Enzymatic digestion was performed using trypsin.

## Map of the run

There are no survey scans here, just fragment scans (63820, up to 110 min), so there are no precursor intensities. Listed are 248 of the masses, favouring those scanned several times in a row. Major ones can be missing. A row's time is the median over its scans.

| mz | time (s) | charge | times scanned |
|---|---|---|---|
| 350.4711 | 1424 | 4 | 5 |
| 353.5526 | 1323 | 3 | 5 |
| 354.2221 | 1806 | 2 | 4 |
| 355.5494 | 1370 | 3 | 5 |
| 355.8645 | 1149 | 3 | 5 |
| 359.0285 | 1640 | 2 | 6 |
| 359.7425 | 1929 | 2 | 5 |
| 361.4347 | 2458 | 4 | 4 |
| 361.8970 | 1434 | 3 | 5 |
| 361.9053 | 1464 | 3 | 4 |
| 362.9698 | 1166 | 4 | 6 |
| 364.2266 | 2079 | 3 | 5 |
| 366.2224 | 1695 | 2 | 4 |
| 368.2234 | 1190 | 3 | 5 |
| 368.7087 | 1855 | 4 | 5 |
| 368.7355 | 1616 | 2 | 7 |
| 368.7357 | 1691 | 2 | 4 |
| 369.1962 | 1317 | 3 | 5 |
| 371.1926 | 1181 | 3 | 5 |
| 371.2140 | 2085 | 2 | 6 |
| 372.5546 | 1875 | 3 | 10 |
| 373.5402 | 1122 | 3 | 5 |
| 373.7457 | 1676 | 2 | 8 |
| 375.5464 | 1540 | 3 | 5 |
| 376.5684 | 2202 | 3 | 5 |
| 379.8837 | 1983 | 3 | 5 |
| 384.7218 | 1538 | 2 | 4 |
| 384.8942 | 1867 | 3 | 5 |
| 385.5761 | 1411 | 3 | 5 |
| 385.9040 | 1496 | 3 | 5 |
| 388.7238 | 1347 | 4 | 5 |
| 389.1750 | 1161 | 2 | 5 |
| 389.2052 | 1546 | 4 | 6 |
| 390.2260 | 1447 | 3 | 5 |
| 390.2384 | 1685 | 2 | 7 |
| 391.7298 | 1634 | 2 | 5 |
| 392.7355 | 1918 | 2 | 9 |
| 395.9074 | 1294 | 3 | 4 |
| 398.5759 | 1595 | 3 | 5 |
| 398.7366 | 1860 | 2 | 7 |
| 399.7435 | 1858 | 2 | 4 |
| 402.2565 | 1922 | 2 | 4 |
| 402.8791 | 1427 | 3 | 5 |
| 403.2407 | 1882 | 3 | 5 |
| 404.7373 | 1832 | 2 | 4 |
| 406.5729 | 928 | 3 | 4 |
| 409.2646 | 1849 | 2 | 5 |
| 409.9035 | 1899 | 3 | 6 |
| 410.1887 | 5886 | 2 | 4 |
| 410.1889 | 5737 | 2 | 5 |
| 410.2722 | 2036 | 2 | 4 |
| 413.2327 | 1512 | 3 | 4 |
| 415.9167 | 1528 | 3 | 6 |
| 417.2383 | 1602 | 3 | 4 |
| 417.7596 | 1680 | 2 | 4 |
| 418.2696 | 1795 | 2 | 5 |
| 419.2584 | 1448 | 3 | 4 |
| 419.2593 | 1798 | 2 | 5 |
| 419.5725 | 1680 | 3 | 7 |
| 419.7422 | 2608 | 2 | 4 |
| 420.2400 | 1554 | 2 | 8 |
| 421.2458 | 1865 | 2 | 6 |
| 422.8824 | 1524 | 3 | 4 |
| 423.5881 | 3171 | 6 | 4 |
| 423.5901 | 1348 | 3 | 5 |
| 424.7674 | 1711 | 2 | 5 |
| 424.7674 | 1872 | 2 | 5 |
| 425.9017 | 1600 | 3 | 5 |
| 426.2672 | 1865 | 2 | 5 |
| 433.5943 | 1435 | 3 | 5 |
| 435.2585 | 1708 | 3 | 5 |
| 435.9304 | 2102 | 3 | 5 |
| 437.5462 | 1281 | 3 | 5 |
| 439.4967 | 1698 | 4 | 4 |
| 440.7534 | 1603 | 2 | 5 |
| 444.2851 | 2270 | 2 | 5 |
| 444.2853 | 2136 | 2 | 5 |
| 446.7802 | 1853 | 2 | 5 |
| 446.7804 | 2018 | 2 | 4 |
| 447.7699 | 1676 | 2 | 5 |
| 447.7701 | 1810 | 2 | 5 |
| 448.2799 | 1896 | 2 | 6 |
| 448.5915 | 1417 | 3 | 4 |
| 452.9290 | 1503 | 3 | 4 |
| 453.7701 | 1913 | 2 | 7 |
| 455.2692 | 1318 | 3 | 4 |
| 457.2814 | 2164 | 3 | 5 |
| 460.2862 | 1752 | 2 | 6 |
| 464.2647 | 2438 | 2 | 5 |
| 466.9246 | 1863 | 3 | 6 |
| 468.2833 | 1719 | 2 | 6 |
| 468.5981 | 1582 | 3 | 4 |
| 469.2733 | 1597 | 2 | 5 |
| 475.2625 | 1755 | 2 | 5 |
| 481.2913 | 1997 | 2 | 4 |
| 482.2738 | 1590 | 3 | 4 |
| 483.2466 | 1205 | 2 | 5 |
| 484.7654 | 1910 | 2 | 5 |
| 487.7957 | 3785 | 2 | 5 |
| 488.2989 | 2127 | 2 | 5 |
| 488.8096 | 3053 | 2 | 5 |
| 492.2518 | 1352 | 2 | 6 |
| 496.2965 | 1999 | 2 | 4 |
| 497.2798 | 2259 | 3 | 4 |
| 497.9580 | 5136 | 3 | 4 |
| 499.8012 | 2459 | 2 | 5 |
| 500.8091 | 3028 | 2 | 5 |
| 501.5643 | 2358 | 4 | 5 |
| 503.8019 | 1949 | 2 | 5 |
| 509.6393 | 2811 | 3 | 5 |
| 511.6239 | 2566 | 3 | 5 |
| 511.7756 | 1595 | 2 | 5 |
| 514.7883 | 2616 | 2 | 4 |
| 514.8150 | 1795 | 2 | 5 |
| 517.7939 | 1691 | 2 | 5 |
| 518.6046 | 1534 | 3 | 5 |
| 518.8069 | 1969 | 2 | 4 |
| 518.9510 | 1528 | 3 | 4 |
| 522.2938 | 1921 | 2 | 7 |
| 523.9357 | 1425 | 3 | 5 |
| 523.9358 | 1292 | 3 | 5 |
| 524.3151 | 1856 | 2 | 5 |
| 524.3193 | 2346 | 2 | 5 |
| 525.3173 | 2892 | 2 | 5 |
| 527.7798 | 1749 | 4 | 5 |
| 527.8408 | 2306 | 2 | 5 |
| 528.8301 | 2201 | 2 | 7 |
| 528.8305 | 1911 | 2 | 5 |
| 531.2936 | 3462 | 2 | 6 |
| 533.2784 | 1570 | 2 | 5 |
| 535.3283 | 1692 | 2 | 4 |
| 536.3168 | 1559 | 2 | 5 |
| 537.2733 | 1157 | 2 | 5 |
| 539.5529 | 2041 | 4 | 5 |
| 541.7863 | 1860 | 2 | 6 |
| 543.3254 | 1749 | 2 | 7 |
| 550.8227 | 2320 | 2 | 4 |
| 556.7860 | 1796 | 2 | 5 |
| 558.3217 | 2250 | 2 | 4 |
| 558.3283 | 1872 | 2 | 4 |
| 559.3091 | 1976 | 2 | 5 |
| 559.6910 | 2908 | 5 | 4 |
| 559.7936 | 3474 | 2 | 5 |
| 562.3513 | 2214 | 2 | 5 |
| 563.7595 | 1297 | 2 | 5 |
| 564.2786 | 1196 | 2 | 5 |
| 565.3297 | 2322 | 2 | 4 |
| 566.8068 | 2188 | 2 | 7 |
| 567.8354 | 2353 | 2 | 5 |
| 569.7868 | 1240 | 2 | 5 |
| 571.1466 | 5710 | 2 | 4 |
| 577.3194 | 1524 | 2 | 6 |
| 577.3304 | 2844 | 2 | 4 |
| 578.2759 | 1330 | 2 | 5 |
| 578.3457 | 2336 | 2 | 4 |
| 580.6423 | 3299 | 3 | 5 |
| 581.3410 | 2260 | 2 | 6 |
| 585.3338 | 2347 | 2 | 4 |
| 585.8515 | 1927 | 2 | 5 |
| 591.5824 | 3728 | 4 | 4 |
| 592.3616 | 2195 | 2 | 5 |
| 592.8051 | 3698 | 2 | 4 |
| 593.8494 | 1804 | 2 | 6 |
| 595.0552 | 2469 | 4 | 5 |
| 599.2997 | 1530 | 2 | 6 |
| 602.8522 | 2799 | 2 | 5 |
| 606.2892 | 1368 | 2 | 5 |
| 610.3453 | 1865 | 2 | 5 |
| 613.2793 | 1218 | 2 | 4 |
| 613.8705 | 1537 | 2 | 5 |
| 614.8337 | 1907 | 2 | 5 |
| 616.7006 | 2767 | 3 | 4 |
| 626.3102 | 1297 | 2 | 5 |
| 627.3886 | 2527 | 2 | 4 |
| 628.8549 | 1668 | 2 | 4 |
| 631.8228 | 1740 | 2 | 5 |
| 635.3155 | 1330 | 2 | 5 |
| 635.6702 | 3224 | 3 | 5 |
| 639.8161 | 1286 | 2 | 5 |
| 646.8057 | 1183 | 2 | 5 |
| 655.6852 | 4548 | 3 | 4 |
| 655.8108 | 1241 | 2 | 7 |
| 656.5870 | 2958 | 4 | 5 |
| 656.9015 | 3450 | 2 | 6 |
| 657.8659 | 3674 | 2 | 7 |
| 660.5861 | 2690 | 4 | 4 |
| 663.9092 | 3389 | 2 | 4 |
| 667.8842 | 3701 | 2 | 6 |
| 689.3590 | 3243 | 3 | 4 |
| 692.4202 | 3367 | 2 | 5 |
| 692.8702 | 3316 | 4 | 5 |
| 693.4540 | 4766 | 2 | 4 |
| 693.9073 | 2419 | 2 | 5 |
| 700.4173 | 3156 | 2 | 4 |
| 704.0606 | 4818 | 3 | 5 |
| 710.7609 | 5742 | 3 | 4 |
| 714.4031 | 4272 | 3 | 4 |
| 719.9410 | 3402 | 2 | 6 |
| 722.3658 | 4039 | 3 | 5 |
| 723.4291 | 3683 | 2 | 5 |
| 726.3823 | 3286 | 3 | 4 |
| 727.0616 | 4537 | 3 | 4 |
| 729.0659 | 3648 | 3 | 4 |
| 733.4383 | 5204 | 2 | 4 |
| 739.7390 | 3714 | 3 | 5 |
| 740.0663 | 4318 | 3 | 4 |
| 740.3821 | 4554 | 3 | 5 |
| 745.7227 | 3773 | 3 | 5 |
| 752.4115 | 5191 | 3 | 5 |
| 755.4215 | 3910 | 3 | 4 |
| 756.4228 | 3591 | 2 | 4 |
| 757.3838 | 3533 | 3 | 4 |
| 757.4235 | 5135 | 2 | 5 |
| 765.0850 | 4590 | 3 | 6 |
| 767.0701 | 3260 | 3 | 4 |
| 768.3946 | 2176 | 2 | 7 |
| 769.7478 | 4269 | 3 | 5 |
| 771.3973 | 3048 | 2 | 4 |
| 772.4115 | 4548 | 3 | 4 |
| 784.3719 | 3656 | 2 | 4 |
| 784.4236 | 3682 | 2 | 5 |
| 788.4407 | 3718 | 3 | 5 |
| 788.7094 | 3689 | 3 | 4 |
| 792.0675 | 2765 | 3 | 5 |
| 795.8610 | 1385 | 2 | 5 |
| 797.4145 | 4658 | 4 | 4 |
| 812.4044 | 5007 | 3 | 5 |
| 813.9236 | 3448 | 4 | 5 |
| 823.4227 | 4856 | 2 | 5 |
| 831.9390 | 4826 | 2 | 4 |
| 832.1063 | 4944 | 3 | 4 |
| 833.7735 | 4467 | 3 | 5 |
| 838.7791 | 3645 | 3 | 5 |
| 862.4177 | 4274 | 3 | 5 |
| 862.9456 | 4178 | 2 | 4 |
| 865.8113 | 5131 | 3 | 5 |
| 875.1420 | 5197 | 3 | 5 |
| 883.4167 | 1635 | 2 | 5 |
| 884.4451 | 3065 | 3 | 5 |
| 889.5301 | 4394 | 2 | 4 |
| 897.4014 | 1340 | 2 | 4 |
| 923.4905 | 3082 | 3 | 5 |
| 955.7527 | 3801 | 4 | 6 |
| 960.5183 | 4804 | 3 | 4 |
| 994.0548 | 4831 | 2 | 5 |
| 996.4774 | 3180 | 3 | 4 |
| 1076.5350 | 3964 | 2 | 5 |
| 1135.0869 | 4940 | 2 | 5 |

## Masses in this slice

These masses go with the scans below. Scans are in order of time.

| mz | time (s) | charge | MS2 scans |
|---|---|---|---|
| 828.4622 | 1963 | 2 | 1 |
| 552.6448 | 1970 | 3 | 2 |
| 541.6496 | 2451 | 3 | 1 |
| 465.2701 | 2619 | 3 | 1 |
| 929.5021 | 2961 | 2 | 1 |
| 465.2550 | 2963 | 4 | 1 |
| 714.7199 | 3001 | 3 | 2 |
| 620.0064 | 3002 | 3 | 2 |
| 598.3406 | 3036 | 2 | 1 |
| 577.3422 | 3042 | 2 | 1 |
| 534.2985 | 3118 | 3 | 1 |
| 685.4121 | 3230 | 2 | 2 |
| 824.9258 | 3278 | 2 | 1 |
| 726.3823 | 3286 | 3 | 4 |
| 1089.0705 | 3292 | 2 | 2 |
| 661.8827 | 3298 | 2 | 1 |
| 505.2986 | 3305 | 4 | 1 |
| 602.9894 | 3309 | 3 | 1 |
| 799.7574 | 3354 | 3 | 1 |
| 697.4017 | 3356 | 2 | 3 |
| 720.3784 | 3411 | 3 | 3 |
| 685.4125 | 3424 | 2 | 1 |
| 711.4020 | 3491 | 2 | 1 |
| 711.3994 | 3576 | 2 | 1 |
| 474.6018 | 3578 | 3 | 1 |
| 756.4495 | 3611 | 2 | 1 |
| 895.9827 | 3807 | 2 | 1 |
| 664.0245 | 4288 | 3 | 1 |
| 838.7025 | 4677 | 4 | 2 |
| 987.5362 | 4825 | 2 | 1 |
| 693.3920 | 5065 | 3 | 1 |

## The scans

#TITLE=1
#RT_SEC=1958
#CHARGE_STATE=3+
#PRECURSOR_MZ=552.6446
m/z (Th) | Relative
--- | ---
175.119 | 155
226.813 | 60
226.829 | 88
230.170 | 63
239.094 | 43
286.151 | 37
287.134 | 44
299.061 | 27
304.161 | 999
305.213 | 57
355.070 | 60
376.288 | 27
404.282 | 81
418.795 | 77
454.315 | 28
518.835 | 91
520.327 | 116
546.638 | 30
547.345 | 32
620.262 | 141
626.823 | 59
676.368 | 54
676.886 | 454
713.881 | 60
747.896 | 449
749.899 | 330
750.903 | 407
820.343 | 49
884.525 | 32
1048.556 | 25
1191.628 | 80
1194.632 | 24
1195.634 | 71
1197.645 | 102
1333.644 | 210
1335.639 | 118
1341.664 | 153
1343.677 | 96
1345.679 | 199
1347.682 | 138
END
What each peak is: y1 +R (175.119) | y2 +E (304.161) | y6 (620.262) | y8 +AE (820.343) | y9++ +K[TMTpro] (626.823) | b1 +[TMTpro]-V (404.282) | b2++ +K[TMTpro] (418.795) | b3++ +A (454.315) | b4++ +E (518.835) | b5++ +G (547.345) | b8++ +GSD (676.886) | y2-H2O (286.151) | y2-NH3 (287.134) | a1 (376.288) | p-H2O+++ (546.638) | whole tag (305.213)
ID: [TMTpro]-VK[TMTpro]AEGGSDER
Estimated probability: 99%
Close rivals: none in contention

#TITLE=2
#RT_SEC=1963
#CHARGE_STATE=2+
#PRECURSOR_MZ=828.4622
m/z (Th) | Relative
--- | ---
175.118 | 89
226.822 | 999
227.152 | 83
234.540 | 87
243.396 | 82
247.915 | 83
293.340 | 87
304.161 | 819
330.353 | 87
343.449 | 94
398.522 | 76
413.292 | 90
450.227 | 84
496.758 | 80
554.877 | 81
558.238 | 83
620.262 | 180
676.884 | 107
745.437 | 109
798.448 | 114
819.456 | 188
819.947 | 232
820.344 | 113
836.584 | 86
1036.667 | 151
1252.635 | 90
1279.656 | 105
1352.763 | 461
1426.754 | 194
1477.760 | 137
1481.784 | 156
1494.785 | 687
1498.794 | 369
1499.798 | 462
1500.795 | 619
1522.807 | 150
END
Same neutral mass as scan 1, in a different charge state and at about the same time. Recurring here: scan 1's b8++, y1, y2, y6 and y8.
What each peak is: y1 +R (175.118) | y2 +E (304.161) | y6 (620.262) | y8 +AE (820.344) | y9 +K[TMTpro] (1252.635) | b2 +[TMTpro]-VK[TMTpro] (836.584) | b4 +AE (1036.667) | b8 (1352.763) | b8++ (676.884) | p-H2O++ (819.456) | p-NH3++ (819.947)
ID: [TMTpro]-VK[TMTpro]AEGGSDER
Estimated probability: 98%
Close rivals: none in contention

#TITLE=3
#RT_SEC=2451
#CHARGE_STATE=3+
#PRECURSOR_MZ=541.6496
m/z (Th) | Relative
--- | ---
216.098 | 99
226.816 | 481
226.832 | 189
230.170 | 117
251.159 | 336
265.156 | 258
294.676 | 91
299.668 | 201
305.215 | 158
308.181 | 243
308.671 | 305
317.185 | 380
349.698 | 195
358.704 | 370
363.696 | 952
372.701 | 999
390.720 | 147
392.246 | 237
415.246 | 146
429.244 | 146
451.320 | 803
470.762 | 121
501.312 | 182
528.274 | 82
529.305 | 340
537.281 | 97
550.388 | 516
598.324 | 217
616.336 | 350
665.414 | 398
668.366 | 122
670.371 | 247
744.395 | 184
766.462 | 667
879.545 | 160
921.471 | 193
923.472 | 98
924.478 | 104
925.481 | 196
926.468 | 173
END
What each peak is: y1 +K[TMTpro] (451.320) | y2 +V (550.388) | y3 +D (665.414) | y4 +T (766.462) | y5 +I (879.545) | b1 +[TMTpro]-S (392.246) | b2 +H (529.305) | b2++ (265.156) | b3 +S (616.336) | b3++ (308.671) | b4 +Q (744.395) | b4++ (372.701) | b5++ +I (429.244) | b7++ +TD (537.281) | b3-H2O (598.324) | b3-H2O++ (299.668) | b4-H2O++ (363.696) | b6-H2O++ (470.762) | b7-H2O++ (528.274) | a2 (501.312) | internal SQ (216.098) | whole tag (305.215)
ID: [TMTpro]-SHSQITDVK[TMTpro]
Estimated probability: 99%
Close rivals: none in contention

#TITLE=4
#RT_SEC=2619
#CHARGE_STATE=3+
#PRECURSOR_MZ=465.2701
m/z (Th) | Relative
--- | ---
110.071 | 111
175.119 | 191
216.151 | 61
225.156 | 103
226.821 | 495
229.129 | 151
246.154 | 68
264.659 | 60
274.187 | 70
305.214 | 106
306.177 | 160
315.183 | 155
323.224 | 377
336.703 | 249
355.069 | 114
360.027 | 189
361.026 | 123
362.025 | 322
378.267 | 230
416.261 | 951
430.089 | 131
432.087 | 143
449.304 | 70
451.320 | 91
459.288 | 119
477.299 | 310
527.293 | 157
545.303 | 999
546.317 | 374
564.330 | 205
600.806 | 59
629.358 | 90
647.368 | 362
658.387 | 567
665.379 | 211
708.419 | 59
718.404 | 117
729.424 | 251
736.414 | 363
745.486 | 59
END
What each peak is: y1 +R (175.119) | y2 +A (246.154) | y4 +GI (416.261) | y5 +E (545.303) | y6 +L (658.387) | y7 +A (729.424) | b2 +[TMTpro]-TA (477.299) | b3 +S (564.330) | b4 +T (665.379) | b5 +A (736.414) | y2-NH3 (229.129) | y5-H2O (527.293) | b2-H2O (459.288) | b3-H2O (546.317) | b4-H2O (647.368) | b5-H2O (718.404) | a1 (378.267) | a2 (449.304) | a5 (708.419) | whole tag (305.214)
ID: [TMTpro]-TASTALEGIAR
Estimated probability: 99%
Close rivals: none in contention

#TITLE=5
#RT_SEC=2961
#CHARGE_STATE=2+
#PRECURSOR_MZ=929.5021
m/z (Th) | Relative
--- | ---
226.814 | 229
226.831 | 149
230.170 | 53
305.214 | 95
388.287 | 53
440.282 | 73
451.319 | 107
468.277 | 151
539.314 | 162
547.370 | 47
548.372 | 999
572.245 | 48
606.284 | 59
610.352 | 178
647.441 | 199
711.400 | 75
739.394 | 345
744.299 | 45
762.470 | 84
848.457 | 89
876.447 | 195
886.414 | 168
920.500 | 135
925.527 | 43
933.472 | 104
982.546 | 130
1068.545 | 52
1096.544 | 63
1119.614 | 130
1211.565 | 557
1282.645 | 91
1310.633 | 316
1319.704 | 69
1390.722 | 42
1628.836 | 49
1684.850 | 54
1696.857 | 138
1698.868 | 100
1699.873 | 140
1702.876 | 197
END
What each peak is: y1 +K[TMTpro] (451.319) | y2 +P (548.372) | y3 +V (647.441) | y4 +D (762.470) | y5 +Y (925.527) | y6 +G (982.546) | y7 +H (1119.614) | y9 +AE (1319.704) | y10 +A (1390.722) | b1 +[TMTpro]-Y (468.277) | b2 +A (539.314) | b3 +A (610.352) | b4 +E (739.394) | b5 +H (876.447) | b6 +G (933.472) | b7 +Y (1096.544) | b8 +D (1211.565) | b8++ (606.284) | b9 +V (1310.633) | a1 (440.282) | a4 (711.400) | a5 (848.457) | a7 (1068.545) | a9 (1282.645) | p-H2O++ (920.500) | whole tag (305.214)
ID: [TMTpro]-YAAEHGYDVPK[TMTpro]
Estimated probability: 99%
Close rivals: none in contention

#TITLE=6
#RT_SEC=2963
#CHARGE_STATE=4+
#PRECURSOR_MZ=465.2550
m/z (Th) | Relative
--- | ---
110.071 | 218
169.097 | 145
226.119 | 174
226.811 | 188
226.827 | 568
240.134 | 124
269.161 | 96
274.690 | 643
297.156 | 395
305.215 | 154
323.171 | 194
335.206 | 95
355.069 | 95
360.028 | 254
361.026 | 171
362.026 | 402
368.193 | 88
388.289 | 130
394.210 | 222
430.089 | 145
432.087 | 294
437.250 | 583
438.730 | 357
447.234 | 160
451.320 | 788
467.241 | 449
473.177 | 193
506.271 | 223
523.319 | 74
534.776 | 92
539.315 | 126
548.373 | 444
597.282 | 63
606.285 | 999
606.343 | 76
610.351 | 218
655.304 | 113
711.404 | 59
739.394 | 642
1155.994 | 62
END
The same neutral mass as scan 5, at another charge and at about the same time. Recurring here: that scan's b2, b3, b4, b8++, y1 and y2.
What each peak is: y1 +K[TMTpro] (451.320) | y2 +P (548.373) | y2++ (274.690) | b2 +[TMTpro]-YA (539.315) | b3 +A (610.351) | b4 +E (739.394) | b5++ +H (438.730) | b6++ +G (467.241) | b8++ +YD (606.285) | b8-H2O++ (597.282) | a4 (711.404) | internal HGYD (473.177) | Imm-H (110.071) | whole tag (305.215)
ID: [TMTpro]-YAAEHGYDVPK[TMTpro]
Estimated probability: 99%
Close rivals: none in contention

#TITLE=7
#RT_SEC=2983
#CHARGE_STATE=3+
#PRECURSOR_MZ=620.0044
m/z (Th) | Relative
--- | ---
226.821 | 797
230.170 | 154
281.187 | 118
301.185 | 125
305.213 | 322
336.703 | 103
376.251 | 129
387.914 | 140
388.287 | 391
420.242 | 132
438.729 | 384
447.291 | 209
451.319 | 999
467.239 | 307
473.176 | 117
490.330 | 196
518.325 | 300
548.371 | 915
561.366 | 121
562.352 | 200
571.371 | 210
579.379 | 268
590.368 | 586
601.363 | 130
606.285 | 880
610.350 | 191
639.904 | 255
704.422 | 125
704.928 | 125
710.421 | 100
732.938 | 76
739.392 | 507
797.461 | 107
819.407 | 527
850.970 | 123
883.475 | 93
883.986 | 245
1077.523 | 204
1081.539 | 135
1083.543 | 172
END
The same neutral mass as scan 6, in a different charge state and at about the same time. Recurring here: that scan's b3, b4, b5++, b6++, b8++, y1 and y2.
What each peak is: y1 +K[TMTpro] (451.319) | y2 +P (548.371) | b3 +[TMTpro]-YAA (610.350) | b4 +E (739.392) | b5++ +H (438.729) | b6++ +G (467.239) | b8++ +YD (606.285) | internal HGYD (473.176) | whole tag (305.213)
ID: [TMTpro]-YAAEHGYDVPK[TMTpro]
Estimated probability: 98%
Close rivals: none in contention

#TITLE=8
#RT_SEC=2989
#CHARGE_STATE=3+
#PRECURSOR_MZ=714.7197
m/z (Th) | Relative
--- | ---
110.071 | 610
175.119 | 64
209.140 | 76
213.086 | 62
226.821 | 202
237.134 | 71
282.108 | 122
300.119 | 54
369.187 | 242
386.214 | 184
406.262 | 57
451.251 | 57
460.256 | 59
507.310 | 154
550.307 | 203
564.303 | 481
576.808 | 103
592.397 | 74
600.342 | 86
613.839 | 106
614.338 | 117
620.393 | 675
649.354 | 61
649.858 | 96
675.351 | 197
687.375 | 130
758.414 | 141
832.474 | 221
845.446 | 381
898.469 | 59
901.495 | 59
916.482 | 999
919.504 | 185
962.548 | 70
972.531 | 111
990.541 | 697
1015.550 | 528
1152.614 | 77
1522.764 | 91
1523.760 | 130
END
What each peak is: y1 +R (175.119) | y3 +PN (386.214) | y5 +TI (600.342) | y6 +S (687.375) | y7 +A (758.414) | y8 +S (845.446) | y9 +A (916.482) | y10 +V (1015.550) | y11 +H (1152.614) | y11++ (576.808) | y15 (1522.764) | b1 +[TMTpro]-T (406.262) | b2 +T (507.310) | b3 +L (620.393) | b5 +PD (832.474) | b6 +S (919.504) | b7 +A (990.541) | b8++ +H (564.303) | b9++ +V (613.839) | b10++ +A (649.354) | y3-NH3 (369.187) | y9-H2O (898.469) | b6-H2O (901.495) | b7-H2O (972.531) | a3 (592.397) | a7 (962.548) | internal HV-CO (209.140) | internal PD (213.086) | internal HV (237.134) | internal PDS-H2O (282.108) | internal PDS (300.119) | Imm-H (110.071) | b9++ iso1 (614.338) | b10++ iso1 (649.858) | y15 iso1 (1523.760)
ID: [TMTpro]-TTLPDSAHVASASTIPNR
Estimated probability: 99%
Close rivals: none in contention

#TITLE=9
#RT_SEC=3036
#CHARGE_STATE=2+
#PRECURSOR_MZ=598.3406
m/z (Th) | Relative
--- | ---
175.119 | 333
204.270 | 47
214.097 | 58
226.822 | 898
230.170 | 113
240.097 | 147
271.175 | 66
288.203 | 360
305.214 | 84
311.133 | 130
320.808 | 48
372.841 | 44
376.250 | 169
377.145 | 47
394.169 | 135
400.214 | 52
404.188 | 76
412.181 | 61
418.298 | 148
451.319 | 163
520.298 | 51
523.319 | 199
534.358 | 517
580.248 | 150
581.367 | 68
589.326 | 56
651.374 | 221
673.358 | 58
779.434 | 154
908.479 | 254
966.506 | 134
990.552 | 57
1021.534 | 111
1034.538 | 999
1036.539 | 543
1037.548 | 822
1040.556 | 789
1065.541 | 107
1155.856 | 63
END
What each peak is: y1 +R (175.119) | y2 +L (288.203) | y5 +QQE (673.358) | b1 +[TMTpro]-A (376.250) | b2 +F (523.319) | b3 +Q (651.374) | b4 +Q (779.434) | b5 +E (908.479) | y2-NH3 (271.175) | y3-NH3 (400.214) | p-H2O++ (589.326) | internal FQQ (404.188) | whole tag (305.214)
ID: [TMTpro]-AFQQELR
Estimated probability: 90%
Close rivals: none in contention

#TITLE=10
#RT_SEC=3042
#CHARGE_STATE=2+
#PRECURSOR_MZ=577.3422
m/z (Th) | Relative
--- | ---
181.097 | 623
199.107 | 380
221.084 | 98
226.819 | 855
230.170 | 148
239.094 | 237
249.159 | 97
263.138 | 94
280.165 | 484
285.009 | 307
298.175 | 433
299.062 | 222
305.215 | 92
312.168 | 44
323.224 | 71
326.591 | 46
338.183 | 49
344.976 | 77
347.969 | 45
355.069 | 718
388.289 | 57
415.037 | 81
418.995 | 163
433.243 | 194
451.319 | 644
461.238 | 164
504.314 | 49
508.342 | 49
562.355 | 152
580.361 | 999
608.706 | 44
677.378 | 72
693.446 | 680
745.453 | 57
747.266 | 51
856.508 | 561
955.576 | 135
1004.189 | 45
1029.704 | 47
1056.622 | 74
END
What each peak is: y1 +K[TMTpro] (451.319) | y2 +E (580.361) | y3 +I (693.446) | y4 +Y (856.508) | b3 +[Acetyl]-IAA (298.175) | b4 +Y (461.238) | y2-H2O (562.355) | b3-H2O (280.165) | a4 (433.243) | whole tag (305.215)
ID: [Acetyl]-IAAYIEK[TMTpro]
Estimated probability: 98%
Close rivals: none in contention

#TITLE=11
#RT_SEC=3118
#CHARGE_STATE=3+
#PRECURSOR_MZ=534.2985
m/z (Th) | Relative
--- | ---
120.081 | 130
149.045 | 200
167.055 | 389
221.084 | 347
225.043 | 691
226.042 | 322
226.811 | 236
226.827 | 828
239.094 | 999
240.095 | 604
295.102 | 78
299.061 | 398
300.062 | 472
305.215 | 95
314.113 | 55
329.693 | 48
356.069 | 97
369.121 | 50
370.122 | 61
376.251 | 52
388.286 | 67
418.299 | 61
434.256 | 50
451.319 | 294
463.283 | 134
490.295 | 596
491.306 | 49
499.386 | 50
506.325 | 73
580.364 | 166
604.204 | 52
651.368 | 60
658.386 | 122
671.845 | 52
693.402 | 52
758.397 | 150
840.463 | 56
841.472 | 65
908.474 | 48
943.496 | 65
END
What each peak is: y1 +K[TMTpro] (451.319) | y2 +E (580.364) | y5 +FDT (943.496) | b1 +[TMTpro]-A (376.251) | b2 +N (490.295) | b4 +PA (658.386) | Imm-F (120.081) | whole tag (305.215)
ID: [TMTpro]-ANPAFDTEK[TMTpro]
Estimated probability: 99%
Close rivals: none in contention

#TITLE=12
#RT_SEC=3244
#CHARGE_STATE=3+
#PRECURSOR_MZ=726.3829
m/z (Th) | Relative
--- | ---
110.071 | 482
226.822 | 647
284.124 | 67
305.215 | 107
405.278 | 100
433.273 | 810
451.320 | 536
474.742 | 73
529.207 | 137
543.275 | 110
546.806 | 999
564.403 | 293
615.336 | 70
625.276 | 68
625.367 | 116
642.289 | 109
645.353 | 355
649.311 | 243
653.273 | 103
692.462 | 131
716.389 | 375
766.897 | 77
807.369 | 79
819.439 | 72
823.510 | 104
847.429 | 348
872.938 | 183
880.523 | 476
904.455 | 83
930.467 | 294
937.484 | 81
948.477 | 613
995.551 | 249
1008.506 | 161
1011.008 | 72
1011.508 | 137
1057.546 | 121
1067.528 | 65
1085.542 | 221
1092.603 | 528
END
What each peak is: y1 +K[TMTpro] (451.320) | y2 +I (564.403) | y3 +Q (692.462) | y4 +M (823.510) | y5 +G (880.523) | y6 +D (995.551) | y7 +P (1092.603) | y7++ (546.806) | y8++ +H (615.336) | y11++ +AMT (766.897) | y13++ +PD (872.938) | b1 +[TMTpro]-Q (433.273) | b3 +PD (645.353) | b4 +A (716.389) | b5 +M (847.429) | b6 +T (948.477) | b7 +H (1085.542) | b7++ (543.275) | b9++ +PD (649.311) | b12++ +GMQ (807.369) | b6-H2O (930.467) | b7-H2O (1067.528) | a1 (405.278) | a5 (819.439) | a7 (1057.546) | internal PDA (284.124) | internal PDGMQ (529.207) | internal PDGMQI (642.289) | internal PDAMTH (653.273) | Imm-H (110.071) | whole tag (305.215)
ID: [TMTpro]-QPDAMTHPDGMQIK[TMTpro]
Estimated probability: 99%
Close rivals: none in contention

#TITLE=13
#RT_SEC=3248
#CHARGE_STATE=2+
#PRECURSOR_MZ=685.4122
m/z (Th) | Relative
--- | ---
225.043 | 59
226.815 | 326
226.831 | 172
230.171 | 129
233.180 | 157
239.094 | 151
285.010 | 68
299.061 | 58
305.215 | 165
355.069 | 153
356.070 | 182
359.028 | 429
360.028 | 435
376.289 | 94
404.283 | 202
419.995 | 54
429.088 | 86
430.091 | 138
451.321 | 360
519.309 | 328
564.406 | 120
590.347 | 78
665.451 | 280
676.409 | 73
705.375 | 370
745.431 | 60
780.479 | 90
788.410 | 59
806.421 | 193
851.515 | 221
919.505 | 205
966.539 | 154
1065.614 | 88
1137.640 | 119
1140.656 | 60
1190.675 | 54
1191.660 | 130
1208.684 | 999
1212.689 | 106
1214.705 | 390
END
What each peak is: y1 +K[TMTpro] (451.321) | y2 +L (564.406) | y3 +T (665.451) | y4 +D (780.479) | y5 +A (851.515) | y6 +D (966.539) | b1 +[TMTpro]-V (404.283) | b2 +D (519.309) | b3 +A (590.347) | b4 +D (705.375) | b5 +T (806.421) | b6 +L (919.505) | b5-H2O (788.410) | a1 (376.289) | p-H2O++ (676.409) | whole tag (305.215)
ID: [TMTpro]-VDADTLK[TMTpro]
Estimated probability: 99%
Close rivals: none in contention

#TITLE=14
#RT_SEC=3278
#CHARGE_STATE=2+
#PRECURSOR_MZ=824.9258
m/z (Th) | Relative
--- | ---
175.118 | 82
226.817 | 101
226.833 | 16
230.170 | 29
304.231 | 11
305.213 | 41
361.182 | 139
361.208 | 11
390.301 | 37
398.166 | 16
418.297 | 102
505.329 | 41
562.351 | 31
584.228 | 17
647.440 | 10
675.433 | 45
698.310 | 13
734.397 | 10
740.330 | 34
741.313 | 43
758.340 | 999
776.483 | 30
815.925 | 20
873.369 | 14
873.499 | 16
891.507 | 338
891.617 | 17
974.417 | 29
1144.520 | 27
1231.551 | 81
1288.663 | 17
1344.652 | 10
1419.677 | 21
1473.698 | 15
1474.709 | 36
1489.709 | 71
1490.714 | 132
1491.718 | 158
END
What each peak is: y1 +R (175.118) | y3 +AD (361.182) | y7 (758.340) | y8 +D (873.369) | y9 +T (974.417) | y11 +GL (1144.520) | y12 +S (1231.551) | b1 +[TMTpro]-I (418.297) | b2 +S (505.329) | b3 +G (562.351) | b4 +L (675.433) | b5 +T (776.483) | b6 +D (891.507) | b10 (1288.663) | y7-H2O (740.330) | y7-NH3 (741.313) | b6-H2O (873.499) | a1 (390.301) | a4 (647.440) | p-H2O++ (815.925) | internal DPQG (398.166) | internal PQGDAD (584.228) | whole tag (305.213)
ID: [TMTpro]-ISGLTDPQGDADR
Estimated probability: 99%
Close rivals: none in contention

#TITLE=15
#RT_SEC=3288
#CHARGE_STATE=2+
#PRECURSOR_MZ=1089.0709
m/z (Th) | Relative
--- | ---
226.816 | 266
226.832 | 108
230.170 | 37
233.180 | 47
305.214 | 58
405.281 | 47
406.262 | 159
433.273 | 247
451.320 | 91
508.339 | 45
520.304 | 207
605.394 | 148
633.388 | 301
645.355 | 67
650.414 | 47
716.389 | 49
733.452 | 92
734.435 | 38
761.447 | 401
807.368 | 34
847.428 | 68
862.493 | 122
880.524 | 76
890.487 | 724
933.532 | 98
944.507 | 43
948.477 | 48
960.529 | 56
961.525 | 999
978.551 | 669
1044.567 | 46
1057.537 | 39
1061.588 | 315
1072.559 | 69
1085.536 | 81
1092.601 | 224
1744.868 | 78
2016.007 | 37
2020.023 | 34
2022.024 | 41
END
Same neutral mass as scan 12, in a different charge state. Recurring here: that scan's b4, b5, b6, b7, b12++, y1, y5 and y7.
What each peak is: y1 +K[TMTpro] (451.320) | y5 (880.524) | y7 +PD (1092.601) | y13 (1744.868) | b1 +[TMTpro]-Q (433.273) | b3 +PD (645.355) | b4 +A (716.389) | b5 +M (847.428) | b6 +T (948.477) | b7 +H (1085.536) | b12++ (807.368) | a1 (405.281) | a7 (1057.537) | whole tag (305.214)
ID: [TMTpro]-QPDAMTHPDGMQIK[TMTpro]
Estimated probability: 99%
Close rivals: none in contention

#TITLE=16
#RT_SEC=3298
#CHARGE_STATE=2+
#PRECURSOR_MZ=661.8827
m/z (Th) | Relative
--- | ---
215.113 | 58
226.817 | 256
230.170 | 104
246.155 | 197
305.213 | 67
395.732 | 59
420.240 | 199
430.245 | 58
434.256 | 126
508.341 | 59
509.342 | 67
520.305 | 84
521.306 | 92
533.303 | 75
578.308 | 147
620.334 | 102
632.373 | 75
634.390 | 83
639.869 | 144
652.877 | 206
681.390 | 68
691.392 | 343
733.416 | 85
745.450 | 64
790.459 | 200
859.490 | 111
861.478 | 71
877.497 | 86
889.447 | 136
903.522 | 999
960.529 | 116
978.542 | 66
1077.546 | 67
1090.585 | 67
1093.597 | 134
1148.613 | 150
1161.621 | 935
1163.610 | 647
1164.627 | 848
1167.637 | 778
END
What each peak is: y5 (533.303) | y6 +V (632.373) | y7 +I (745.450) | y9 +GT (903.522) | b1 +[TMTpro]-D (420.240) | b3 +GT (578.308) | b4 +I (691.392) | b5 +V (790.459) | b6 +S (877.497) | b7 +T (978.542) | y2-NH3 (215.113) | b7-H2O (960.529) | p-H2O++ (652.877) | whole tag (305.213)
ID: [TMTpro]-DGTIVSTIGR
Estimated probability: 99%
Close rivals: none in contention

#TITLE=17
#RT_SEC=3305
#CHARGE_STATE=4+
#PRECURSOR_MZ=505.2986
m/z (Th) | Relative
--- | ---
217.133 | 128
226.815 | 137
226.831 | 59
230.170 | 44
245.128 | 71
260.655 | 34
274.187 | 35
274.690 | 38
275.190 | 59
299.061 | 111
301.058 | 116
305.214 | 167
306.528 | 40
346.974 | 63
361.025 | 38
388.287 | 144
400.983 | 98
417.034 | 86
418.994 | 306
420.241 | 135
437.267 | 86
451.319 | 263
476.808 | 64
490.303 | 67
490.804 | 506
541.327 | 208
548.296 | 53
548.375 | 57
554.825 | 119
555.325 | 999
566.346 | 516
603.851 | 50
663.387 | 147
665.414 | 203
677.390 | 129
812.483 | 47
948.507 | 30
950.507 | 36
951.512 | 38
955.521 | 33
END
What each peak is: y1 +K[TMTpro] (451.319) | y2 +D (566.346) | y3 +V (665.414) | y4 +F (812.483) | b1 +[TMTpro]-D (420.241) | b2 +Q (548.296) | b3++ +K[TMTpro] (490.804) | b4++ +E (555.325) | b5++ +P (603.851) | b6++ +F (677.390) | internal PF-CO (217.133) | internal PF (245.128) | whole tag (305.214)
ID: [TMTpro]-DQK[TMTpro]EPFVDK[TMTpro]
Estimated probability: 99%
Close rivals: none in contention

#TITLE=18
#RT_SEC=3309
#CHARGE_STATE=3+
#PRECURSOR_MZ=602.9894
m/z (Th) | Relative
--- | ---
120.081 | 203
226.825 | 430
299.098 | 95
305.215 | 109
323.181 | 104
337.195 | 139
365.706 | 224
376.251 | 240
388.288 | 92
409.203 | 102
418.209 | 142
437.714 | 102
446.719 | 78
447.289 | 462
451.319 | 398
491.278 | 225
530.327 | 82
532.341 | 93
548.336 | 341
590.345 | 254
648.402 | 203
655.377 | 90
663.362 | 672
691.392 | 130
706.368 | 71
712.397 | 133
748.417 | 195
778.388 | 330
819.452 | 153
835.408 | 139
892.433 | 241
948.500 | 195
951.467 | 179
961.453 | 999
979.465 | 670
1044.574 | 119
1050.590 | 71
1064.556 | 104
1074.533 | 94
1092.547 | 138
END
What each peak is: y1 +K[TMTpro] (451.319) | y3 +GM[Oxidation] (655.377) | y4 +G (712.397) | b2 +[TMTpro]-DA (491.278) | b3 +V (590.345) | b4 +T (691.392) | b5 +G (748.417) | b6 +A (819.452) | b7 +E (948.500) | y4-CH4SO (648.402) | Imm-F (120.081) | whole tag (305.215)
ID: [TMTpro]-DAVTGAEFGGM[Oxidation]K[TMTpro]
Estimated probability: 98%
Close rivals: none in contention

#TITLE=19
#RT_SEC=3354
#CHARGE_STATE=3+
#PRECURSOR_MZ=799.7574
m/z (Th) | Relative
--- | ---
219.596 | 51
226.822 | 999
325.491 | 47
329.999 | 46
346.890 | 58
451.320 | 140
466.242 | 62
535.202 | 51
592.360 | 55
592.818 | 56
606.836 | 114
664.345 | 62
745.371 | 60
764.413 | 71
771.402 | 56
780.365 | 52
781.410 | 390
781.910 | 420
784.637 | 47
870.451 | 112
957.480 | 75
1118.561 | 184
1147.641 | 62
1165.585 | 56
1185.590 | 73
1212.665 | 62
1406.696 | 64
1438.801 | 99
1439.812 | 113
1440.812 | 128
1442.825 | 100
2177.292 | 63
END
What each peak is: y4 (466.242) | y7 +GQE (780.365) | y8 +K[TMTpro] (1212.665) | y8++ (606.836) | y9++ +N[Deamidated] (664.345) | y11++ +SI (764.413) | b3 +[TMTpro]-STV (592.360) | b5 +YD (870.451) | b6 +S (957.480) | b8 +IN[Deamidated] (1185.590)
ID: [TMTpro]-STVYDSIN[Deamidated]K[TMTpro]GQEGSFR
Estimated probability: 90%
Close rivals: none in contention

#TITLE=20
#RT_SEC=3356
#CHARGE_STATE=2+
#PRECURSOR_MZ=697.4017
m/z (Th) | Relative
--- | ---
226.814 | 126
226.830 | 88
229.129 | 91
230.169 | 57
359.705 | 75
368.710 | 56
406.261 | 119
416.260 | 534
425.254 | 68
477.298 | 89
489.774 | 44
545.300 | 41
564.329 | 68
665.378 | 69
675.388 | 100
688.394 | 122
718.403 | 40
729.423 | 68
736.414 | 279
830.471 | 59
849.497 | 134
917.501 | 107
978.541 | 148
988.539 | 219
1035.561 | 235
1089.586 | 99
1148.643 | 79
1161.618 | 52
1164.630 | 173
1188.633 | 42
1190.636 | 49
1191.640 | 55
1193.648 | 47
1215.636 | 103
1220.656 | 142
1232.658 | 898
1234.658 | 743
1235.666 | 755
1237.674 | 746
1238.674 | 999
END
The same neutral mass as scan 4, at another charge, but 12 min later. Shared peaks include that scan's b2, b3, b4, b5, y4, y5 and y7.
What each peak is: y4 (416.260) | y5 +E (545.300) | y7 +AL (729.423) | y8 +T (830.471) | y9 +S (917.501) | y10 +A (988.539) | b1 +[TMTpro]-T (406.261) | b2 +A (477.298) | b3 +S (564.329) | b4 +T (665.378) | b5 +A (736.414) | b6 +L (849.497) | b7 +E (978.541) | b8 +G (1035.561) | b9 +I (1148.643) | y2-NH3 (229.129) | b5-H2O (718.403) | p-H2O++ (688.394)
ID: [TMTpro]-TASTALEGIAR
Estimated probability: 99%
Close rivals: none in contention

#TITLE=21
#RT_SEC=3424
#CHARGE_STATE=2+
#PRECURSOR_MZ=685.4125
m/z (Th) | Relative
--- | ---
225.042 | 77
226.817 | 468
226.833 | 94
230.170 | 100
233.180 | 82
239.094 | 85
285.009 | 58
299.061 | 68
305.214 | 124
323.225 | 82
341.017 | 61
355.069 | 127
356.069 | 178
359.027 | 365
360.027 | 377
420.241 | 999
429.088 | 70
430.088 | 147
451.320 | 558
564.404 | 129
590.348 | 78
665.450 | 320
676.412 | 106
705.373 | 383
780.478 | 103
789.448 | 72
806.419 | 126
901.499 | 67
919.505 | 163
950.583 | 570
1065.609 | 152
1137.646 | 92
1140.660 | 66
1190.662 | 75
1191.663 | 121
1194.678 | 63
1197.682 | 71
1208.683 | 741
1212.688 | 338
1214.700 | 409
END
What each peak is: y1 +K[TMTpro] (451.320) | y2 +L (564.404) | y3 +T (665.450) | y4 +D (780.478) | y6 +GI (950.583) | b1 +[TMTpro]-N[Deamidated] (420.241) | b3 +GI (590.348) | b4 +D (705.373) | b5 +T (806.419) | b6 +L (919.505) | b6-H2O (901.499) | p-H2O++ (676.412) | whole tag (305.214)
ID: [TMTpro]-N[Deamidated]GIDTLK[TMTpro]
Estimated probability: 99%
Close rivals: none in contention

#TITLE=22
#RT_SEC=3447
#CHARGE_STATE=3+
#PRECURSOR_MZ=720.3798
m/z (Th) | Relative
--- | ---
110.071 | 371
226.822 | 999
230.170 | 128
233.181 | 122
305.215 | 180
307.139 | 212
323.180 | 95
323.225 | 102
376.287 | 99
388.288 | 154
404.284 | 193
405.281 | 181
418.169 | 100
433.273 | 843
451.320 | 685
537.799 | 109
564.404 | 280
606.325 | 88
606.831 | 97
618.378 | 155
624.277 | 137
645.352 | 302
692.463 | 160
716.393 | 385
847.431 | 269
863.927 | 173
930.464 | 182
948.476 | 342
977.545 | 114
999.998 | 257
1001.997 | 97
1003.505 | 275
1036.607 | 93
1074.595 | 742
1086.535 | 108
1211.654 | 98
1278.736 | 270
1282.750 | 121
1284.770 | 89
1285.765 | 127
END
Against scan 12, this peptide measures about 18.01 Da lighter. Shared peaks include scan 12's b1, b3, b4, b5, b6, y1, y2 and y3. Moved by the same mass, divided by the ion's charge: that scan's y6 to 977.545, y7 to 1074.595, y7++ to 537.799, y8++ to 606.325, y13++ to 863.927.
What each peak is: y1 +K[TMTpro] (451.320) | y2 +I (564.404) | y3 +Q (692.463) | y6 +D[Dehydrated]GM (977.545) | y7 +P (1074.595) | y7++ (537.799) | y8 +H (1211.654) | y8++ (606.325) | y13++ (863.927) | b1 +[TMTpro]-Q (433.273) | b3 +PD (645.352) | b4 +A (716.393) | b5 +M (847.431) | b6 +T (948.476) | b6-H2O (930.464) | a1 (405.281) | internal PD[Dehydrated]GMQI (624.277) | Imm-H (110.071) | whole tag (305.215) | y8++ iso1 (606.831)
ID: [TMTpro]-QPDAMTHPD[Dehydrated]GMQIK[TMTpro]
Estimated probability: 85%
Close rivals: none in contention

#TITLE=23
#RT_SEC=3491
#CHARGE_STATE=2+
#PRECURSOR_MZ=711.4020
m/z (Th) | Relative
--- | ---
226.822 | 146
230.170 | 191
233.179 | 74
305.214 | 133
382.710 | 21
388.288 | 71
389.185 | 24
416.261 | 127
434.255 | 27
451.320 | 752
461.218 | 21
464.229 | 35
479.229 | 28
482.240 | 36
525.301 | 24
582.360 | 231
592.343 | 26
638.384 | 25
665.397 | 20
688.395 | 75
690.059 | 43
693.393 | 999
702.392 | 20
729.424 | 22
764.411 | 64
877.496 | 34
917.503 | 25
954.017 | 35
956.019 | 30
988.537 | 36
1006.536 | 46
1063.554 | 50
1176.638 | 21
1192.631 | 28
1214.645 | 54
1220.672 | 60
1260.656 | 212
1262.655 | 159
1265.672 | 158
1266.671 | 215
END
What each peak is: y4 (416.261) | y7 +ALE (729.424) | y9 +ST (917.503) | y10 +A (988.537) | b1 +[TMTpro]-T[Formyl] (434.255) | b5 (764.411) | b6 +L (877.496) | b7 +E (1006.536) | b8 +G (1063.554) | b9 +I (1176.638) | p-H2O++ (702.392) | whole tag (305.214)
ID: [TMTpro]-T[Formyl]ASTALEGIAR
Estimated probability: 40%
Close rivals: none in contention

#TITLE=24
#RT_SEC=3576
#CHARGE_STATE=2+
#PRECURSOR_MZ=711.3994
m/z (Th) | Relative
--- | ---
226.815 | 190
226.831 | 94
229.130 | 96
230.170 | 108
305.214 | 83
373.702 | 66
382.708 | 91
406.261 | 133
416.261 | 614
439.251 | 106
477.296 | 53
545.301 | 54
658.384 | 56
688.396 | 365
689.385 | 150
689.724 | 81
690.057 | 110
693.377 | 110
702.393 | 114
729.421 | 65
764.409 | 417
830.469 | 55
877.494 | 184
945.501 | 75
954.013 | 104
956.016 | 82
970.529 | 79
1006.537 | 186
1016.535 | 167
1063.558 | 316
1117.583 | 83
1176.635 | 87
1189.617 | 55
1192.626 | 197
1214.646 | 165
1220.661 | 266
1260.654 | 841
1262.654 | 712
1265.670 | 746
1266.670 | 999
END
Relative to scan 20, the neutral mass is about 28.00 Da heavier. Recurring here: that scan's b1, b2, y4, y5, y7 and y8. Shifted by that mass: that scan's b4 to 693.377, b5 to 764.409, b6 to 877.494, b7 to 1006.537, b8 to 1063.558.
What each peak is: y4 (416.261) | y5 +E (545.301) | y6 +L (658.384) | y7 +A (729.421) | y8 +T (830.469) | y9 +S[Formyl] (945.501) | y10 +A (1016.535) | b1 +[TMTpro]-T (406.261) | b2 +A (477.296) | b4 +S[Formyl]T (693.377) | b5 +A (764.409) | b6 +L (877.494) | b7 +E (1006.537) | b8 +G (1063.558) | b9 +I (1176.635) | y2-NH3 (229.130) | p-H2O++ (702.393) | whole tag (305.214)
ID: [TMTpro]-TAS[Formyl]TALEGIAR
Estimated probability: 85%
Close rivals: none in contention

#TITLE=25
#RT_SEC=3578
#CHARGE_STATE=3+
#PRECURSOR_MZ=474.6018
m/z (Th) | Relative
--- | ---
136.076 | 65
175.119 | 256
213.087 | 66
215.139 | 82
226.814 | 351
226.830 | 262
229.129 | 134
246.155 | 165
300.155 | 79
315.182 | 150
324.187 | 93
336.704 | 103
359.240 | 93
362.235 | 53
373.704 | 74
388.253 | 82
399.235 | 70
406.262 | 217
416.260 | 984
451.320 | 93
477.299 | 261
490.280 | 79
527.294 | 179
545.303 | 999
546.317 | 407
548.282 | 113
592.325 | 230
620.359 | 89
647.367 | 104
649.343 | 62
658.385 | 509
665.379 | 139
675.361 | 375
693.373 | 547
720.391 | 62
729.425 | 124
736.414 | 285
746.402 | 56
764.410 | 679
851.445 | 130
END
Same neutral mass as scan 24, at another charge and at about the same time. The peaks in common include scan 24's b1, b2, b4, b5, y4, y5, y6 and y7.
What each peak is: y1 +R (175.119) | y2 +A (246.155) | y3 +I (359.240) | y4 +G (416.260) | y5 +E (545.303) | y6 +L (658.385) | y7 +A (729.425) | b1 +[TMTpro]-T (406.262) | b2 +A (477.299) | b3 +S[Formyl] (592.325) | b4 +T (693.373) | b5 +A (764.410) | y2-NH3 (229.129) | y4-NH3 (399.235) | y5-H2O (527.294) | b4-H2O (675.361) | b5-H2O (746.402) | a4 (665.379) | a5 (736.414) | internal LEG (300.155)
ID: [TMTpro]-TAS[Formyl]TALEGIAR
Estimated probability: 85%
Close rivals: [TMTpro]-TAST[Formyl]ALEGIAR - 5%

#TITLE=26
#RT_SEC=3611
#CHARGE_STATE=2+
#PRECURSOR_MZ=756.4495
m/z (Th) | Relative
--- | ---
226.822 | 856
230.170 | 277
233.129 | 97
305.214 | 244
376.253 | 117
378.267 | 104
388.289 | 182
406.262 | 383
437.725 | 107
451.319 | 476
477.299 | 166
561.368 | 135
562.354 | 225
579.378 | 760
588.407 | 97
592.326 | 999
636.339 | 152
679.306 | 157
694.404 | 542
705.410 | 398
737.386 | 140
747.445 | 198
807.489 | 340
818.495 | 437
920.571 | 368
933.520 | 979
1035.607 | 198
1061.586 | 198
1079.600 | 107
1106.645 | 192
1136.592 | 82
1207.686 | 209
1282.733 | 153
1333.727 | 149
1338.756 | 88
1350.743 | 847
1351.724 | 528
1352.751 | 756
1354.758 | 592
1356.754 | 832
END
What each peak is: y1 +K[TMTpro] (451.319) | y2 +Q (579.378) | y3 +D (694.404) | y4 +L (807.489) | y5 +I (920.571) | y6 +D (1035.607) | y7 +A (1106.645) | b1 +[TMTpro]-T (406.262) | b2 +A (477.299) | b3 +D (592.326) | b4 +I (705.410) | b5 +L (818.495) | b6 +D (933.520) | b7 +Q (1061.586) | y2-H2O (561.368) | y2-NH3 (562.354) | a1 (378.267) | p-H2O++ (747.445) | whole tag (305.214)
ID: [TMTpro]-TADILDQK[TMTpro]
Estimated probability: 99%
Close rivals: none in contention

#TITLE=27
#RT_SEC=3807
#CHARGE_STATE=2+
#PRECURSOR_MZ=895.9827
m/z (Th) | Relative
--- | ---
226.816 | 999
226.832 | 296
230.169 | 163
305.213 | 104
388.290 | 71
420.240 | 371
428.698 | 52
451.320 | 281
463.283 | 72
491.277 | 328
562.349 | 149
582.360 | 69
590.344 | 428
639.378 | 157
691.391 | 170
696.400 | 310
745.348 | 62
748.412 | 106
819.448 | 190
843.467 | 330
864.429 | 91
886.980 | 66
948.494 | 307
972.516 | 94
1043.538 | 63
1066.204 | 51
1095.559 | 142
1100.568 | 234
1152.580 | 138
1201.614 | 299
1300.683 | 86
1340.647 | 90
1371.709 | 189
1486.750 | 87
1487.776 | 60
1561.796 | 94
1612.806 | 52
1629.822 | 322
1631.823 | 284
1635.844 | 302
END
Against scan 18, the neutral mass is about 16.00 Da lighter. The peaks in common include scan 18's b2, b3, b4, b5, b6, b7 and y1. Moved by the same mass: scan 18's y3 to 639.378, y4 to 696.400.
What each peak is: y1 +K[TMTpro] (451.320) | y2 +M (582.360) | y3 +G (639.378) | y4 +G (696.400) | y5 +F (843.467) | y6 +E (972.516) | y7 +A (1043.538) | y8 +G (1100.568) | y9 +T (1201.614) | y10 +V (1300.683) | y11 +A (1371.709) | b1 +[TMTpro]-D (420.240) | b2 +A (491.277) | b3 +V (590.344) | b4 +T (691.391) | b5 +G (748.412) | b6 +A (819.448) | b7 +E (948.494) | b8 +F (1095.559) | b9 +G (1152.580) | b11 +GM (1340.647) | a2 (463.283) | a3 (562.349) | p-H2O++ (886.980) | whole tag (305.213)
ID: [TMTpro]-DAVTGAEFGGMK[TMTpro]
Estimated probability: 99%
Close rivals: none in contention

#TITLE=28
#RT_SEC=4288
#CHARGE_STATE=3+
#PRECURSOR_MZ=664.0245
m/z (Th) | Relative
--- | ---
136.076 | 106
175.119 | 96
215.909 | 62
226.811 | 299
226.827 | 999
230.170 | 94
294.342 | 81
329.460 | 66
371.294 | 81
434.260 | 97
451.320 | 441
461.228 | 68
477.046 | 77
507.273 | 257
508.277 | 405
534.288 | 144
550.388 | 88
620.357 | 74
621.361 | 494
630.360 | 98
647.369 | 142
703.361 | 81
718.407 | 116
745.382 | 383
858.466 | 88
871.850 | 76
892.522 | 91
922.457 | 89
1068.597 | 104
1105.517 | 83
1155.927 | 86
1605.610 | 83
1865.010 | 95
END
What each peak is: y1 +R (175.119) | y6 (630.360) | y7 +N[Deamidated] (745.382) | y8 +I (858.466) | y10 +PL (1068.597) | b2 +[TMTpro]-ND (534.288) | b3 +I (647.369) | b4 +A (718.407) | b6 +M[Oxidation]G (922.457)
ID: [TMTpro]-NDIAM[Oxidation]GPLIN[Deamidated]AAALER
Estimated probability: 98%
Close rivals: none in contention

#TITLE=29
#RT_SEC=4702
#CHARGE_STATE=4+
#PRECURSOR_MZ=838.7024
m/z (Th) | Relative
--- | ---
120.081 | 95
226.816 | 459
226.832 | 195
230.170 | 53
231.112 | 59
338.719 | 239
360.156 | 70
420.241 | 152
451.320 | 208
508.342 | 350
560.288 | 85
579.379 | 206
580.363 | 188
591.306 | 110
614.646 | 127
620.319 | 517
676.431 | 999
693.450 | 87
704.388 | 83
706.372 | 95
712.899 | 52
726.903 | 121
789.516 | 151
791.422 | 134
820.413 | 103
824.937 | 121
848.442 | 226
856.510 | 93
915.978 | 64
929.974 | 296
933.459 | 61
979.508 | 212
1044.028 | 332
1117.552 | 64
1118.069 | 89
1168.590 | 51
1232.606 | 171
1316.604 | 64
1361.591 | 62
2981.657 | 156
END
What each peak is: y1 +K[TMTpro] (451.320) | y2 +G (508.342) | y3 +A (579.379) | y4 +P (676.431) | y4++ (338.719) | y5 +L (789.516) | b1 +[TMTpro]-D (420.241) | b3 +GN (591.306) | b4 +I (704.388) | b6 +ND (933.459) | b8++ +SK[TMTpro] (726.903) | b9++ +E (791.422) | b10++ +N (848.442) | b11++ +Y (929.974) | b12++ +V (979.508) | b13++ +E (1044.028) | b16++ +FTE (1232.606) | Imm-F (120.081)
ID: [TMTpro]-DGNINDSK[TMTpro]ENYVEFTEVLPAGK[TMTpro]
Estimated probability: 99%
Close rivals: none in contention

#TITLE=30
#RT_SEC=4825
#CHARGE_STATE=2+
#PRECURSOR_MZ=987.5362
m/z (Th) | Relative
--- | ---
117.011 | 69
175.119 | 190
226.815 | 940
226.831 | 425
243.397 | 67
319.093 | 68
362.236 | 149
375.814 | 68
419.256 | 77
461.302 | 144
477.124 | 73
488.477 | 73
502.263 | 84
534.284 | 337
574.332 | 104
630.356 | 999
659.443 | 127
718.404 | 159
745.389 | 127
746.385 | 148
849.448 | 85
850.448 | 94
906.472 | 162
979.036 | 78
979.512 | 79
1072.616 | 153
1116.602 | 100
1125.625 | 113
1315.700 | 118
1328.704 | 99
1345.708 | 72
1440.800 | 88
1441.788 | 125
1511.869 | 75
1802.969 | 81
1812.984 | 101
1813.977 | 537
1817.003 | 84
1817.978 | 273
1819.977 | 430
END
Compared with scan 28, this peptide measures about 15.99 Da lighter. Shared peaks include that scan's b2, b4, y1, y6 and y7. Shifted by that mass: scan 28's b6 to 906.472.
What each peak is: y1 +R (175.119) | y6 (630.356) | y7 +N[Deamidated] (745.389) | y11 (1125.625) | b1 +[TMTpro]-N (419.256) | b2 +D (534.284) | b4 +IA (718.404) | b5 +M (849.448) | b6 +G (906.472) | b8 +PL (1116.602)
ID: [TMTpro]-NDIAMGPLIN[Deamidated]AAALER
Estimated probability: 99%
Close rivals: none in contention

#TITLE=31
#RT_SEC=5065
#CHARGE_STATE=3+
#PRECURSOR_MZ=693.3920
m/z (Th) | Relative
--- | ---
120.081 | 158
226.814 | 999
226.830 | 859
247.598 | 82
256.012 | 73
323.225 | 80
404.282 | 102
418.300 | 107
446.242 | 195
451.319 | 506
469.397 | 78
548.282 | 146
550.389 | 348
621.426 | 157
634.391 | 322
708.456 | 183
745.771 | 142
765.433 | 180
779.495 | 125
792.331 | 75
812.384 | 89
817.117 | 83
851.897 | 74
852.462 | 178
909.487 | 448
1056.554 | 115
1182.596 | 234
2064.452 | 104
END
What each peak is: y1 +K[TMTpro] (451.319) | y2 +V (550.389) | y3 +A (621.426) | y4 +S (708.456) | y5 +A (779.495) | b1 +[TMTpro]-V (404.282) | b3 +VM (634.391) | b4 +M (765.433) | b5 +S (852.462) | b6 +G (909.487) | b7 +F (1056.554) | b9-H2O (1182.596) | Imm-F (120.081)
ID: [TMTpro]-VVMMSGFGSVASAVK[TMTpro]
Estimated probability: 99%
Close rivals: none in contention

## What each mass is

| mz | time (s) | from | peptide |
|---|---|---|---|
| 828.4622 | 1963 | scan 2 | [TMTpro]-VK[TMTpro]AEGGSDER |
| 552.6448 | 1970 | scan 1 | [TMTpro]-VK[TMTpro]AEGGSDER |
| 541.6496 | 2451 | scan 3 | [TMTpro]-SHSQITDVK[TMTpro] |
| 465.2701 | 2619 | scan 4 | [TMTpro]-TASTALEGIAR |
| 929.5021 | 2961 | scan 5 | [TMTpro]-YAAEHGYDVPK[TMTpro] |
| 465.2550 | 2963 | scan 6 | [TMTpro]-YAAEHGYDVPK[TMTpro] |
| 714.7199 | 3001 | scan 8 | [TMTpro]-TTLPDSAHVASASTIPNR |
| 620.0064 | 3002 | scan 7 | [TMTpro]-YAAEHGYDVPK[TMTpro] |
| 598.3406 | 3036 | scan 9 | [TMTpro]-AFQQELR |
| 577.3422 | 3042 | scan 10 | [Acetyl]-IAAYIEK[TMTpro] |
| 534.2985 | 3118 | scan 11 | [TMTpro]-ANPAFDTEK[TMTpro] |
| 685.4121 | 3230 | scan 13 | [TMTpro]-VDADTLK[TMTpro] |
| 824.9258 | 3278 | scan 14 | [TMTpro]-ISGLTDPQGDADR |
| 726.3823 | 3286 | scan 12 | [TMTpro]-QPDAMTHPDGMQIK[TMTpro] |
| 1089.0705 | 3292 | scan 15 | [TMTpro]-QPDAMTHPDGMQIK[TMTpro] |
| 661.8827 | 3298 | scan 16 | [TMTpro]-DGTIVSTIGR |
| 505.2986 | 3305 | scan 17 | [TMTpro]-DQK[TMTpro]EPFVDK[TMTpro] |
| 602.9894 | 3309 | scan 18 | [TMTpro]-DAVTGAEFGGM[Oxidation]K[TMTpro] |
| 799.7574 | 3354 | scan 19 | [TMTpro]-STVYDSIN[Deamidated]K[TMTpro]GQEGSFR |
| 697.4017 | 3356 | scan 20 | [TMTpro]-TASTALEGIAR |
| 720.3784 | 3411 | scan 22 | [TMTpro]-QPDAMTHPD[Dehydrated]GMQIK[TMTpro] |
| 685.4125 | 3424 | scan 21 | [TMTpro]-N[Deamidated]GIDTLK[TMTpro] |
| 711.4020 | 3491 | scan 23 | [TMTpro]-T[Formyl]ASTALEGIAR (only a guess) |
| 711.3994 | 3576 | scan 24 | [TMTpro]-TAS[Formyl]TALEGIAR |
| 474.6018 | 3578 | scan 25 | [TMTpro]-TAS[Formyl]TALEGIAR (site uncertain) |
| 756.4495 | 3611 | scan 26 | [TMTpro]-TADILDQK[TMTpro] |
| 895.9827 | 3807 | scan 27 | [TMTpro]-DAVTGAEFGGMK[TMTpro] |
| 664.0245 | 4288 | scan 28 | [TMTpro]-NDIAM[Oxidation]GPLIN[Deamidated]AAALER |
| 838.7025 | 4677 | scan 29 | [TMTpro]-DGNINDSK[TMTpro]ENYVEFTEVLPAGK[TMTpro] |
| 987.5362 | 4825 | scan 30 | [TMTpro]-NDIAMGPLIN[Deamidated]AAALER |
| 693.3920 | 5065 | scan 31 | [TMTpro]-VVMMSGFGSVASAVK[TMTpro] |